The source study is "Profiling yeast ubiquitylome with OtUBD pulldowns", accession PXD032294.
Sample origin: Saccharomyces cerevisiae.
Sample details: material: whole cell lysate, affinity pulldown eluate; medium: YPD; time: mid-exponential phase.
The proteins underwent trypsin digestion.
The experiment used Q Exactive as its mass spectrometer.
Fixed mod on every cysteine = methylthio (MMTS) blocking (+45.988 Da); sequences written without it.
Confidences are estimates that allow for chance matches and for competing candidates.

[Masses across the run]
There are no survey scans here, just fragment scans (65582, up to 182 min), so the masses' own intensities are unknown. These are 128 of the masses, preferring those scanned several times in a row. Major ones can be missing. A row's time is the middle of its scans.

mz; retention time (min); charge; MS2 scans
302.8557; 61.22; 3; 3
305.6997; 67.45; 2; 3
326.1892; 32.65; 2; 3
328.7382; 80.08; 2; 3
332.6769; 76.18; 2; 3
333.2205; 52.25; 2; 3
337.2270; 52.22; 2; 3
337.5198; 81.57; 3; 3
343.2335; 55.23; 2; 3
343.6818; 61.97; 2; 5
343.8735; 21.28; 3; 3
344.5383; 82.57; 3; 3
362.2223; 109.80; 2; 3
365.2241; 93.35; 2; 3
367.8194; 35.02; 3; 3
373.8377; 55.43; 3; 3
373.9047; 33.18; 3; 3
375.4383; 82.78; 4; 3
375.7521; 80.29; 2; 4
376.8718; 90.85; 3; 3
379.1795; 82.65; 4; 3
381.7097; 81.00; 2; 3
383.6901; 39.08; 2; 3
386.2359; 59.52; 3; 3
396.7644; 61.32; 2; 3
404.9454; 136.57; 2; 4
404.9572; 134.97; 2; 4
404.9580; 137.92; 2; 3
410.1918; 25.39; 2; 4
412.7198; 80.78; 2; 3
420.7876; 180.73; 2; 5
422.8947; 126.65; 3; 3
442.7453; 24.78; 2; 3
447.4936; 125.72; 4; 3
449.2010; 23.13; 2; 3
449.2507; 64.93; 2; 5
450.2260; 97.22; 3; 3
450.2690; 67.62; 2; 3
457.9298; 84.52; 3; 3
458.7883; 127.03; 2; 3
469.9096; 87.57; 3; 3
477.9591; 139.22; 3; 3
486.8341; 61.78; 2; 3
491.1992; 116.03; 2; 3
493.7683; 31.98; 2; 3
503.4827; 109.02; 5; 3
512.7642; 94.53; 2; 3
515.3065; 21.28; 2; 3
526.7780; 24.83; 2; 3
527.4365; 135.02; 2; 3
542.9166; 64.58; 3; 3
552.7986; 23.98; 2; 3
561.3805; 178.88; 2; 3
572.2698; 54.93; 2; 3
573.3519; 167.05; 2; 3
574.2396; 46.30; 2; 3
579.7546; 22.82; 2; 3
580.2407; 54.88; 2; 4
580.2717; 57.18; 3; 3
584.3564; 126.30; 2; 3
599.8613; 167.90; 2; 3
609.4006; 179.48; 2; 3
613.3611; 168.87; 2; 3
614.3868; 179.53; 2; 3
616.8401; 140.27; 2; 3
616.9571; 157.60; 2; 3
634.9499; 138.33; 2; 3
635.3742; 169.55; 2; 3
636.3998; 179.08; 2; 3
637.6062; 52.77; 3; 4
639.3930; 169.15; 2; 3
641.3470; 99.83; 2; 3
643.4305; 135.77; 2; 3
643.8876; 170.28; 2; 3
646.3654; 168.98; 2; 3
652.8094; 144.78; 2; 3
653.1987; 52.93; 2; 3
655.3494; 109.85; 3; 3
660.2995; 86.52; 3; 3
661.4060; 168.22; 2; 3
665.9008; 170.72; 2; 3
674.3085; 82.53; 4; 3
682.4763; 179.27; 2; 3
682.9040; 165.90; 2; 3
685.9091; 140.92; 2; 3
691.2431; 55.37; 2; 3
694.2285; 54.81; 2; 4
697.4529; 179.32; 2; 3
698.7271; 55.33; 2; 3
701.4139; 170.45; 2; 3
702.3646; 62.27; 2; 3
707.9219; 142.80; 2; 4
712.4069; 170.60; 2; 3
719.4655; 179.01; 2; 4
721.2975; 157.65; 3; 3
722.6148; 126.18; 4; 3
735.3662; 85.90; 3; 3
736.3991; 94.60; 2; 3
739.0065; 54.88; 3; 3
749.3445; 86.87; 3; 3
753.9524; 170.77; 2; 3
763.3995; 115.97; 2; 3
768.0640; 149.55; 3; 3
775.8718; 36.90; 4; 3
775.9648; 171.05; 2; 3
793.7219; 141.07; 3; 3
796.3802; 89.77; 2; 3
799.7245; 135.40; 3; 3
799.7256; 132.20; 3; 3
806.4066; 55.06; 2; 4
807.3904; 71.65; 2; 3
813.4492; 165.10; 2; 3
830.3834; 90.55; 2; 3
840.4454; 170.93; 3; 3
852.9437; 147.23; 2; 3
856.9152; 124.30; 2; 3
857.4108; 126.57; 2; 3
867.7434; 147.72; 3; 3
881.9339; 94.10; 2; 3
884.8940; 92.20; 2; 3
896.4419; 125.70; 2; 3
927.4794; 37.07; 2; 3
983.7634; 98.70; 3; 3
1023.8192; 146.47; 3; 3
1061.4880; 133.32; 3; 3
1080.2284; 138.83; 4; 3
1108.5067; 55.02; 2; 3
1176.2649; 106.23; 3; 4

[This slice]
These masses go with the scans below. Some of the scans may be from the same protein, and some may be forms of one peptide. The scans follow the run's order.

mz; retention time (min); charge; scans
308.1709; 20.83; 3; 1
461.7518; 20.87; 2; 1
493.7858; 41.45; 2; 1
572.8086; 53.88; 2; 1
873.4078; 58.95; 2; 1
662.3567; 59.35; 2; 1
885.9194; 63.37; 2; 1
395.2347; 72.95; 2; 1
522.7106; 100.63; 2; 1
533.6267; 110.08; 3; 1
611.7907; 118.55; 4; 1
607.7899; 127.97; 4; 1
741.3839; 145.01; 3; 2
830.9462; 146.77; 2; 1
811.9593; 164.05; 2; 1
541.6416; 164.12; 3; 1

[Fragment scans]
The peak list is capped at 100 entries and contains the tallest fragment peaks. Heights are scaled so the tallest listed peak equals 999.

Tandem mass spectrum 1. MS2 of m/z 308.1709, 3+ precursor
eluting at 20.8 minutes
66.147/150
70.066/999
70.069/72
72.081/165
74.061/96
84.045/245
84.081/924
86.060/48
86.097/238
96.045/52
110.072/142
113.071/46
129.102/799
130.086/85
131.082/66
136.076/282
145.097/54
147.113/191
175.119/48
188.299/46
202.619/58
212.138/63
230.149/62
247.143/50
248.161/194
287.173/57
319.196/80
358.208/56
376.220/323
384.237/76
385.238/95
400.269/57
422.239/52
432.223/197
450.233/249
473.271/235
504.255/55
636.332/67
Best match: GTKYPGATK (confidence 0.99)
From: Tyrosine--tRNA ligase, cytoplasmic (TYS1, P36421)
Matched peaks: 147.113 -> y1, 74.061 -> y1 2+, 248.161 -> y2, 319.196 -> y3, 376.220 -> y4, 473.271 -> y5, 636.332 -> y6, 287.173 -> b3, 450.233 -> b4, 129.102 -> y1-H2O, 130.086 -> y1-NH3, 230.149 -> y2-H2O, 358.208 -> y4-H2O, 432.223 -> b4-H2O, 131.082 -> a2, 422.239 -> a4, 70.066 -> immonium P, 84.081 -> immonium K-NH3, 136.076 -> immonium Y

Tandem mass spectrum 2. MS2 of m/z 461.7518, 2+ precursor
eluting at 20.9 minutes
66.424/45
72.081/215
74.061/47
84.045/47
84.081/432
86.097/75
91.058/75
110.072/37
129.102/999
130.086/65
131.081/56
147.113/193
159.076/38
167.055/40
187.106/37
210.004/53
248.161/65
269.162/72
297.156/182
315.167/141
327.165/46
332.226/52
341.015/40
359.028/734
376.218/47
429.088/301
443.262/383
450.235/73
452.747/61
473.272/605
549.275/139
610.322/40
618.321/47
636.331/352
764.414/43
Same neutral mass as scan 1, in a different charge state and at about the same time. Recurring here: that scan's b4, y1, y2, y4, y5 and y6.
Best match: GTKYPGATK (confidence 0.99)
From: Tyrosine--tRNA ligase, cytoplasmic (TYS1, P36421)
Matched peaks: 147.113 -> y1, 248.161 -> y2, 376.218 -> y4, 473.272 -> y5, 636.331 -> y6, 159.076 -> b2, 450.235 -> b4, 129.102 -> y1-H2O, 130.086 -> y1-NH3, 618.321 -> y6-H2O, 269.162 -> b3-H2O, 131.081 -> a2, 452.747 -> prec-H2O 2+, 327.165 -> internal PGAT, 74.061 -> immonium T, 84.081 -> immonium K-NH3

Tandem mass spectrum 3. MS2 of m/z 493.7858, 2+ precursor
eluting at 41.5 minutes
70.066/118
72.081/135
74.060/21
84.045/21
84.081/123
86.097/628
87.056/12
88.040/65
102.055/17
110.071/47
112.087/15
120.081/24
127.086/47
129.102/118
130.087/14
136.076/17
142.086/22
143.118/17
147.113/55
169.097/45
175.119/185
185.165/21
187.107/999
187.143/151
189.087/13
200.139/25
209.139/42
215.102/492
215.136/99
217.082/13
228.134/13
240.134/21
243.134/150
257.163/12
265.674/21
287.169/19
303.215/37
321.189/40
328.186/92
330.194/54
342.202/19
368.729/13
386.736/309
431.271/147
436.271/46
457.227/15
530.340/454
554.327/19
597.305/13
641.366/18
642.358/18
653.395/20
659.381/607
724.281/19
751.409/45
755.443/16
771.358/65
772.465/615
Best match: DVLEVQKR (confidence 0.99)
From: Tyrosine--tRNA ligase, cytoplasmic (TYS1, P36421)
Matched peaks: 175.119 -> y1, 303.215 -> y2, 431.271 -> y3, 530.340 -> y4, 265.674 -> y4 2+, 659.381 -> y5, 330.194 -> y5 2+, 772.465 -> y6, 386.736 -> y6 2+, 436.271 -> y7 2+, 215.102 -> b2, 328.186 -> b3, 457.227 -> b4, 257.163 -> y4-NH3 2+, 641.366 -> y5-H2O, 642.358 -> y5-NH3, 321.189 -> y5-H2O 2+, 755.443 -> y6-NH3, 88.040 -> a1, 187.107 -> a2, 200.139 -> internal VQ-CO, 215.136 -> internal LE-CO, 228.134 -> internal VQ, 243.134 -> internal LE, 342.202 -> internal VLE, 72.081 -> immonium V, 84.045 -> immonium E-H2O, 84.081 -> immonium K-NH3, 86.097 -> immonium L/I, 102.055 -> immonium E, 112.087 -> immonium R-NH3

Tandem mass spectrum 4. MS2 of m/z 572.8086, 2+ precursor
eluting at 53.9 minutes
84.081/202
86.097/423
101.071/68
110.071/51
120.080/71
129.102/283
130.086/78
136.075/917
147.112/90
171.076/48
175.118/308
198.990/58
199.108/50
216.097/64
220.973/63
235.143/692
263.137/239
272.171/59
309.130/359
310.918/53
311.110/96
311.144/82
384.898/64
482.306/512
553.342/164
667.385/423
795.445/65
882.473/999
Best match: YVSQNAPLPR (confidence 0.99)
From: Kelch repeat-containing protein 3 (KEL3, Q08979)
Matched peaks: 175.118 -> y1, 272.171 -> y2, 482.306 -> y4, 553.342 -> y5, 667.385 -> y6, 795.445 -> y7, 882.473 -> y8, 263.137 -> b2, 235.143 -> a2, 216.097 -> internal SQ, 86.097 -> immonium L/I, 101.071 -> immonium Q, 136.075 -> immonium Y

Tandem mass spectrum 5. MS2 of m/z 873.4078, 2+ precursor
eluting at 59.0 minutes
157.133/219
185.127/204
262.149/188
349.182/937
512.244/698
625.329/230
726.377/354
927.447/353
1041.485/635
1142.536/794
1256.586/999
Best match: ALSAM(+15.99)NTNSNTLYSSR (confidence 0.99)
From: Protein IFH1 (IFH1, P39520)
Matched peaks: 262.149 -> y2, 349.182 -> y3, 512.244 -> y4, 625.329 -> y5, 726.377 -> y6, 927.447 -> y8, 1041.485 -> y9, 1142.536 -> y10, 1256.586 -> y11, 185.127 -> b2, 157.133 -> a2

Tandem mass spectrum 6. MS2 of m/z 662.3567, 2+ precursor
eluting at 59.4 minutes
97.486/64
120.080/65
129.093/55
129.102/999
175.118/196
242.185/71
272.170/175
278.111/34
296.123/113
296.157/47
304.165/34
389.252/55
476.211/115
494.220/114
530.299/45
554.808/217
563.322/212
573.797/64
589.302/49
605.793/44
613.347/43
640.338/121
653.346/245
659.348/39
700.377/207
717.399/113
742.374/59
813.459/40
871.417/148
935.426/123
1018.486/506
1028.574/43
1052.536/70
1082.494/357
Best match: (-17.03)-QSPPTLSTTRPR (confidence 0.99)
From: Protein IFH1 (IFH1, P39520)
Matched peaks: 175.118 -> y1, 272.170 -> y2, 717.399 -> y6, 1028.574 -> y9, 563.322 -> y10 2+, 296.123 -> b3, 494.220 -> b5, 1052.536 -> b10, 613.347 -> y5-NH3, 700.377 -> y6-NH3, 813.459 -> y7-NH3, 554.808 -> y10-NH3 2+, 278.111 -> b3-H2O, 476.211 -> b5-H2O, 589.302 -> b6-H2O, 653.346 -> prec-H2O 2+, 296.157 -> internal PPT

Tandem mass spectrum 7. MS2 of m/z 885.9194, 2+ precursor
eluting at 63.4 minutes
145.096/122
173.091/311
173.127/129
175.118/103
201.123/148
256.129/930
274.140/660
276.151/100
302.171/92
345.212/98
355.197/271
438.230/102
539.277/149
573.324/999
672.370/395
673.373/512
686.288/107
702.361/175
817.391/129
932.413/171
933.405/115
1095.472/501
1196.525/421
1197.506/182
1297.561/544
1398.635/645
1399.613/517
Best match: TATVTTTYDDEPTVEK (confidence 0.99)
From: Peroxisomal membrane protein PEX31 (PEX31, P53203)
Matched peaks: 276.151 -> y2, 573.324 -> y5, 702.361 -> y6, 817.391 -> y7, 932.413 -> y8, 1095.472 -> y9, 1196.525 -> y10, 1297.561 -> y11, 1398.635 -> y12, 173.091 -> b2, 274.140 -> b3, 256.129 -> b3-H2O, 355.197 -> b4-H2O, 145.096 -> a2, 173.127 -> internal TV-CO, 201.123 -> internal TV, 302.171 -> internal TVT

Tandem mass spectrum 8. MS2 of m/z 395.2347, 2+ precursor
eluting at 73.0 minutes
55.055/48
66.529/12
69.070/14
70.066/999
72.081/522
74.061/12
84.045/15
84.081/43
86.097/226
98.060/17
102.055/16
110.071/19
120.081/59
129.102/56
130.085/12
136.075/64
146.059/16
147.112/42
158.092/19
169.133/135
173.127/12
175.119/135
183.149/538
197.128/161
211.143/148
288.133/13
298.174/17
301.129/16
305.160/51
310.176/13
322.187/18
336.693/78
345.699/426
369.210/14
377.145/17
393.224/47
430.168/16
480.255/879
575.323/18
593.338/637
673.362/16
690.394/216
Best match: VPLSAFR (confidence 0.99)
From: Protein IFH1 (IFH1, P39520)
Matched peaks: 175.119 -> y1, 322.187 -> y2, 393.224 -> y3, 480.255 -> y4, 593.338 -> y5, 690.394 -> y6, 345.699 -> y6 2+, 197.128 -> b2, 158.092 -> y1-NH3, 305.160 -> y2-NH3, 575.323 -> y5-H2O, 673.362 -> y6-NH3, 336.693 -> y6-H2O 2+, 169.133 -> a2, 183.149 -> internal PL-CO, 211.143 -> internal PL, 298.174 -> internal PLS, 369.210 -> internal PLSA, 70.066 -> immonium P, 72.081 -> immonium V, 86.097 -> immonium L/I, 120.081 -> immonium F

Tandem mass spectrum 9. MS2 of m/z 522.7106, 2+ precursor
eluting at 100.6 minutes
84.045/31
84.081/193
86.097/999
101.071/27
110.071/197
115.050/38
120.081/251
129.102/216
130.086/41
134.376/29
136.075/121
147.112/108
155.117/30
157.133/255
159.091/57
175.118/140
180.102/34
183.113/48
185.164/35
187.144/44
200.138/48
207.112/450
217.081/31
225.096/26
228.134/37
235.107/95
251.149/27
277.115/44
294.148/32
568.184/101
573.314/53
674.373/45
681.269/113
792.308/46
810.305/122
Best match: SFELCEDR (confidence 0.75); alternatively other (confidence 0.25)
From: Kelch repeat-containing protein 3 (KEL3, Q08979), if the peptide is right
Matched peaks: 175.118 -> y1, 568.184 -> y4, 681.269 -> y5, 810.305 -> y6, 235.107 -> b2, 207.112 -> a2, 277.115 -> internal FE, 84.045 -> immonium E-H2O, 86.097 -> immonium L/I, 120.081 -> immonium F

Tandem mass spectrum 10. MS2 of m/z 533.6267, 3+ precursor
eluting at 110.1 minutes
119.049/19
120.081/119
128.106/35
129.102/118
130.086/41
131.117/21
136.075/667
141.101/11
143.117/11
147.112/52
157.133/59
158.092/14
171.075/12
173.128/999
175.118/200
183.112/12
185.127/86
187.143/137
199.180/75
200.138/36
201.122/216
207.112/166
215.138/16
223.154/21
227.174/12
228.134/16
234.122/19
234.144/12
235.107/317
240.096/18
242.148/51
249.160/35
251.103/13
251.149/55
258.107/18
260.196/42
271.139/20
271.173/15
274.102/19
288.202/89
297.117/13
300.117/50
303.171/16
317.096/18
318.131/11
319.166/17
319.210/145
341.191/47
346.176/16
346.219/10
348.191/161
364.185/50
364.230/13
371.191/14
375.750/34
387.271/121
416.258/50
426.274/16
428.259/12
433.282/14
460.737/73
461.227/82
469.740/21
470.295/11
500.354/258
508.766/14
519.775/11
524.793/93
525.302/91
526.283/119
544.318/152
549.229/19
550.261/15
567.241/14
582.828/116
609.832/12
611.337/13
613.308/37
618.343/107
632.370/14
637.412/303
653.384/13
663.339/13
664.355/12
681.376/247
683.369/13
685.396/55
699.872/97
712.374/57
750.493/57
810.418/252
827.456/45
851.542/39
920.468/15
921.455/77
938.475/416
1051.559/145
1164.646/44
Best match: SLYALIQEHQQLR (confidence 0.99)
From: Protein IFH1 (IFH1, P39520)
Matched peaks: 175.118 -> y1, 288.202 -> y2, 416.258 -> y3, 544.318 -> y4, 681.376 -> y5, 341.191 -> y5 2+, 810.418 -> y6, 938.475 -> y7, 469.740 -> y7 2+, 1051.559 -> y8, 526.283 -> y8 2+, 1164.646 -> y9, 582.828 -> y9 2+, 618.343 -> y10 2+, 699.872 -> y11 2+, 201.122 -> b2, 364.185 -> b3, 158.092 -> y1-NH3, 271.173 -> y2-NH3, 664.355 -> y5-NH3, 920.468 -> y7-H2O, 921.455 -> y7-NH3, 460.737 -> y7-H2O 2+, 461.227 -> y7-NH3 2+, 609.832 -> y10-NH3 2+, 183.112 -> b2-H2O, 346.176 -> b3-H2O, 173.128 -> a2, 157.133 -> internal AL-CO, 185.127 -> internal AL, 199.180 -> internal LI-CO, 207.112 -> internal YA-CO, 227.174 -> internal LI, 235.107 -> internal YA, 240.096 -> internal QE-H2O, 242.148 -> internal IQ, 258.107 -> internal QE, 348.191 -> internal LYA, 371.191 -> internal IQE, 136.075 -> immonium Y

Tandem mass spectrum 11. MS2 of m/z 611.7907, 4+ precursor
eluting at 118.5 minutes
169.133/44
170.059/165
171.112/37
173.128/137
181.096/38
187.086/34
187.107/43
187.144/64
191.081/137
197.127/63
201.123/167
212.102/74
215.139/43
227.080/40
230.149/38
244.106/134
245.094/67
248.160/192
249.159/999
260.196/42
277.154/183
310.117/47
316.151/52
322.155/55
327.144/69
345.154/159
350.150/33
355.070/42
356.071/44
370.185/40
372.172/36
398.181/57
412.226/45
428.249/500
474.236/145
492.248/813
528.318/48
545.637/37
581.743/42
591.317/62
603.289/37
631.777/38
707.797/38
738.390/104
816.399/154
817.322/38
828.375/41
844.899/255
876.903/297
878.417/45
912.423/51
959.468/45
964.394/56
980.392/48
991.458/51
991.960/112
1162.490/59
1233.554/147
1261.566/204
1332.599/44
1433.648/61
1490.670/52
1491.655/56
Best match: LYWGTAPTGRPHCGYFVPM(+15.99)TK (confidence 0.90)
From: Tyrosine--tRNA ligase, cytoplasmic (TYS1, P36421)
Matched peaks: 248.160 -> y2, 492.248 -> y4, 591.317 -> y5, 738.390 -> y6, 828.375 -> y14 2+, 876.903 -> y15 2+, 912.423 -> y16 2+, 991.458 -> y18 2+, 277.154 -> b2, 230.149 -> y2-H2O, 428.249 -> y4-CH4SO, 474.236 -> y4-H2O, 844.899 -> y15-CH4SO 2+, 603.289 -> b5-H2O, 249.159 -> a2, 169.133 -> internal VP-CO, 197.127 -> internal VP, 244.106 -> internal WG, 245.094 -> internal PM(+15.99), 322.155 -> internal YW-CO, 327.144 -> internal WGT-H2O, 345.154 -> internal WGT, 350.150 -> internal YW, 991.960 -> y18 2+ isotope

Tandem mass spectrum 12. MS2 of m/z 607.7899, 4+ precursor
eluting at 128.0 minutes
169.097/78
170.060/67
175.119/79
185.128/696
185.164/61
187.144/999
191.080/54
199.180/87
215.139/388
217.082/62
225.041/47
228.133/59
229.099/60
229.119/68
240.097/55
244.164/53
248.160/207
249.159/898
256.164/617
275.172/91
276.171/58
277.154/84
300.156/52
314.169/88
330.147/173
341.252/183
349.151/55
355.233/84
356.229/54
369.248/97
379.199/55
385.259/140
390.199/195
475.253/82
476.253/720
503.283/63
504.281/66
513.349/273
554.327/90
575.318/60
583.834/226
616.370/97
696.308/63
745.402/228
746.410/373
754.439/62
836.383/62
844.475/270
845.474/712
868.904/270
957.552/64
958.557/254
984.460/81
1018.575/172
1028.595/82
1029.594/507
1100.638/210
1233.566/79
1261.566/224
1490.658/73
Compared with scan 11, this peptide measures about 16.00 Da lighter. Shared peaks include scan 11's b2 and y2. Moved by the same mass, divided by the ion's charge: that scan's y4 to 476.253, y5 to 575.318, y15 2+ to 868.904.
Best match: LYWGTAPTGRPHCGYFVPMTK (confidence 0.90)
From: Tyrosine--tRNA ligase, cytoplasmic (TYS1, P36421)
Matched peaks: 248.160 -> y2, 379.199 -> y3, 476.253 -> y4, 575.318 -> y5, 868.904 -> y15 2+, 277.154 -> b2, 249.159 -> a2

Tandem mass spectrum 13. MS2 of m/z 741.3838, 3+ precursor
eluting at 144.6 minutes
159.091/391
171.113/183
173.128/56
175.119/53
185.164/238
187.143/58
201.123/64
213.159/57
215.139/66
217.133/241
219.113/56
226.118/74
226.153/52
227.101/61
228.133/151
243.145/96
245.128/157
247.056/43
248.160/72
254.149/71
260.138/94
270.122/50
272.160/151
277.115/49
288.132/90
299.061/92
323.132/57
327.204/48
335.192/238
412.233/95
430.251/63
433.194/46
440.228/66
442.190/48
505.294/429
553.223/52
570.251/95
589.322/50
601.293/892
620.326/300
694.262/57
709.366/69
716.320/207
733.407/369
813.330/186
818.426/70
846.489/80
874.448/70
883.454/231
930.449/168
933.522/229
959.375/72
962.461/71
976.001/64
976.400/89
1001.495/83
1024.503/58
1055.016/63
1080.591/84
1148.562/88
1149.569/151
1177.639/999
Best match: LGTWETDNKPFSIIDGLSTK (confidence 0.99)
From: Protein IFH1 (IFH1, P39520)
Matched peaks: 248.160 -> y2, 335.192 -> y3, 505.294 -> y5, 620.326 -> y6, 733.407 -> y7, 846.489 -> y8, 933.522 -> y9, 1080.591 -> y10, 1177.639 -> y11, 589.322 -> y11 2+, 818.426 -> y15 2+, 976.001 -> y17 2+, 1055.016 -> y19 2+, 171.113 -> b2, 272.160 -> b3, 874.448 -> y16-NH3 2+, 254.149 -> b3-H2O, 440.228 -> b4-H2O, 173.128 -> internal SI-CO, 201.123 -> internal SI, 217.133 -> internal PF-CO, 226.153 -> internal KP, 243.145 -> internal NK, 245.128 -> internal PF, 260.138 -> internal TW-CO, 270.122 -> internal TW-H2O, 288.132 -> internal TW, 159.091 -> immonium W

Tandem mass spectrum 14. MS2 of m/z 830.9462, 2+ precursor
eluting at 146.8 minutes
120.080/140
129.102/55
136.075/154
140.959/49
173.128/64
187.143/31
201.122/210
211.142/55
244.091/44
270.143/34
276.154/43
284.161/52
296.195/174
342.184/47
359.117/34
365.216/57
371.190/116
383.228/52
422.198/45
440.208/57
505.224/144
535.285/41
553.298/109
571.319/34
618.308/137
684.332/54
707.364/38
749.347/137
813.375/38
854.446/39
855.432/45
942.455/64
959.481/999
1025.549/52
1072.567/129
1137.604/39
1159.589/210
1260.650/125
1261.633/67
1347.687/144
Best match: LSLSTSLPLMLNDEK (confidence 0.99)
From: Protein IFH1 (IFH1, P39520)
Matched peaks: 276.154 -> y2, 505.224 -> y4, 618.308 -> y5, 749.347 -> y6, 959.481 -> y8, 1072.567 -> y9, 1159.589 -> y10, 1260.650 -> y11, 1347.687 -> y12, 201.122 -> b2, 129.102 -> y1-H2O, 942.455 -> y8-NH3, 296.195 -> b3-H2O, 383.228 -> b4-H2O, 173.128 -> a2, 211.142 -> internal LP, 342.184 -> internal PLM, 359.117 -> internal NDE, 684.332 -> internal PLMLND

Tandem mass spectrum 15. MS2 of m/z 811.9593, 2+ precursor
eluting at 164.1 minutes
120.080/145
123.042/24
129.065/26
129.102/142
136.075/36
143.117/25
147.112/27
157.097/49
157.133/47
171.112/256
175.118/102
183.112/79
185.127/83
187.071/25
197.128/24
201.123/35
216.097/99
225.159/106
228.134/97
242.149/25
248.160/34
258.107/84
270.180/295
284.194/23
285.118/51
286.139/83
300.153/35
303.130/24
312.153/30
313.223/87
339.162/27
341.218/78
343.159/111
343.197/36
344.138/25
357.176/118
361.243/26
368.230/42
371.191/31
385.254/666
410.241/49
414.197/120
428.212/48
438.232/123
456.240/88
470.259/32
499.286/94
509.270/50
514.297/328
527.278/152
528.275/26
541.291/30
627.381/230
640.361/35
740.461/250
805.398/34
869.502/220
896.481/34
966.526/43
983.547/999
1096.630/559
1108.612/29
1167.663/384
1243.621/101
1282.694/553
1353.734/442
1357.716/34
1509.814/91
Best match: IGVADAINELLEPIR (confidence 0.99)
From: Tyrosine--tRNA ligase, cytoplasmic (TYS1, P36421)
Matched peaks: 175.118 -> y1, 385.254 -> y3, 514.297 -> y4, 627.381 -> y5, 740.461 -> y6, 869.502 -> y7, 983.547 -> y8, 1096.630 -> y9, 1167.663 -> y10, 1282.694 -> y11, 1353.734 -> y12, 1509.814 -> y14, 171.112 -> b2, 270.180 -> b3, 341.218 -> b4, 456.240 -> b5, 527.278 -> b6, 640.361 -> b7, 368.230 -> y3-NH3, 966.526 -> y8-NH3, 438.232 -> b5-H2O, 509.270 -> b6-H2O, 143.117 -> a2, 313.223 -> a4, 499.286 -> a6, 129.102 -> internal GV-CO, 157.097 -> internal GV, 157.133 -> internal AI-CO, 185.127 -> internal AI, 187.071 -> internal AD, 228.134 -> internal IN, 258.107 -> internal ADA, 286.139 -> internal VAD, 300.153 -> internal DAI, 339.162 -> internal INE-H2O, 343.159 -> internal GVAD, 357.176 -> internal INE, 371.191 -> internal ADAI, 414.197 -> internal DAIN, 428.212 -> internal AINE, 470.259 -> internal INEL

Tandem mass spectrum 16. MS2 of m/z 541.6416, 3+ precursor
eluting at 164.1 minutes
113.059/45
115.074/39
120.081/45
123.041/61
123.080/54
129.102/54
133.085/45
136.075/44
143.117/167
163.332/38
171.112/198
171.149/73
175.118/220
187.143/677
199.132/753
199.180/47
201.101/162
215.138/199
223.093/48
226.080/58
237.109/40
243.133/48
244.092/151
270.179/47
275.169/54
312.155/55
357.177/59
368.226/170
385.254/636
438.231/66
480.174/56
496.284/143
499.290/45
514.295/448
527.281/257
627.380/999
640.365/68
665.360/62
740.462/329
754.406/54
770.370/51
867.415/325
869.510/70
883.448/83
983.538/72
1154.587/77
Same neutral mass as scan 15, in a different charge state and at about the same time. Shared peaks include scan 15's b7, y1, y3, y4, y5, y6, y7 and y8.
Best match: IGVADAINELLEPIR (confidence 0.99)
From: Tyrosine--tRNA ligase, cytoplasmic (TYS1, P36421)
Matched peaks: 175.118 -> y1, 385.254 -> y3, 514.295 -> y4, 627.380 -> y5, 740.462 -> y6, 869.510 -> y7, 983.538 -> y8, 171.112 -> b2, 270.179 -> b3, 527.281 -> b6, 640.365 -> b7, 754.406 -> b8, 883.448 -> b9, 368.226 -> y3-NH3, 496.284 -> y4-H2O, 438.231 -> b5-H2O, 143.117 -> a2, 215.138 -> internal EL-CO, 226.080 -> internal NE-H2O, 243.133 -> internal EL, 244.092 -> internal NE, 357.177 -> internal INE

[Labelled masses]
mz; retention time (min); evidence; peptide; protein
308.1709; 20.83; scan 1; GTKYPGATK; TYS1
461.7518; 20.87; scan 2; GTKYPGATK; TYS1
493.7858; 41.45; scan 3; DVLEVQKR; TYS1
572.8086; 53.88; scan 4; YVSQNAPLPR; KEL3
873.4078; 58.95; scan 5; ALSAM(+15.99)NTNSNTLYSSR; IFH1
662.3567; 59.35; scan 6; (-17.03)-QSPPTLSTTRPR; IFH1
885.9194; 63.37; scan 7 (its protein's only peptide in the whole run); TATVTTTYDDEPTVEK; PEX31 (rests on one peptide)
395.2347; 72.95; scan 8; VPLSAFR; IFH1
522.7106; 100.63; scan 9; SFELCEDR (uncertain); KEL3, if the peptide is right
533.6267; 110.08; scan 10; SLYALIQEHQQLR; IFH1
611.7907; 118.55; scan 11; LYWGTAPTGRPHCGYFVPM(+15.99)TK; TYS1
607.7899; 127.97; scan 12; LYWGTAPTGRPHCGYFVPMTK; TYS1
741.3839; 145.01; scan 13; LGTWETDNKPFSIIDGLSTK; IFH1
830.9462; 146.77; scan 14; LSLSTSLPLMLNDEK; IFH1
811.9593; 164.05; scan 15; IGVADAINELLEPIR; TYS1
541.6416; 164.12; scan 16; IGVADAINELLEPIR; TYS1

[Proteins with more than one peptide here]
- Scans 1, 2, 3, 11, 12, 15 and 16: 4 peptides of Tyrosine--tRNA ligase, cytoplasmic (TYS1, P36421). These scans cover residues 31-38, 42-62, 324-338 and 373-381 of its 394 residues.
- Scans 5, 6, 8, 10, 13 and 14: 6 peptides of Protein IFH1 (IFH1, P39520). These scans cover residues 40-51, 181-196, 441-455, 717-749 and 822-828 of its 1085 residues.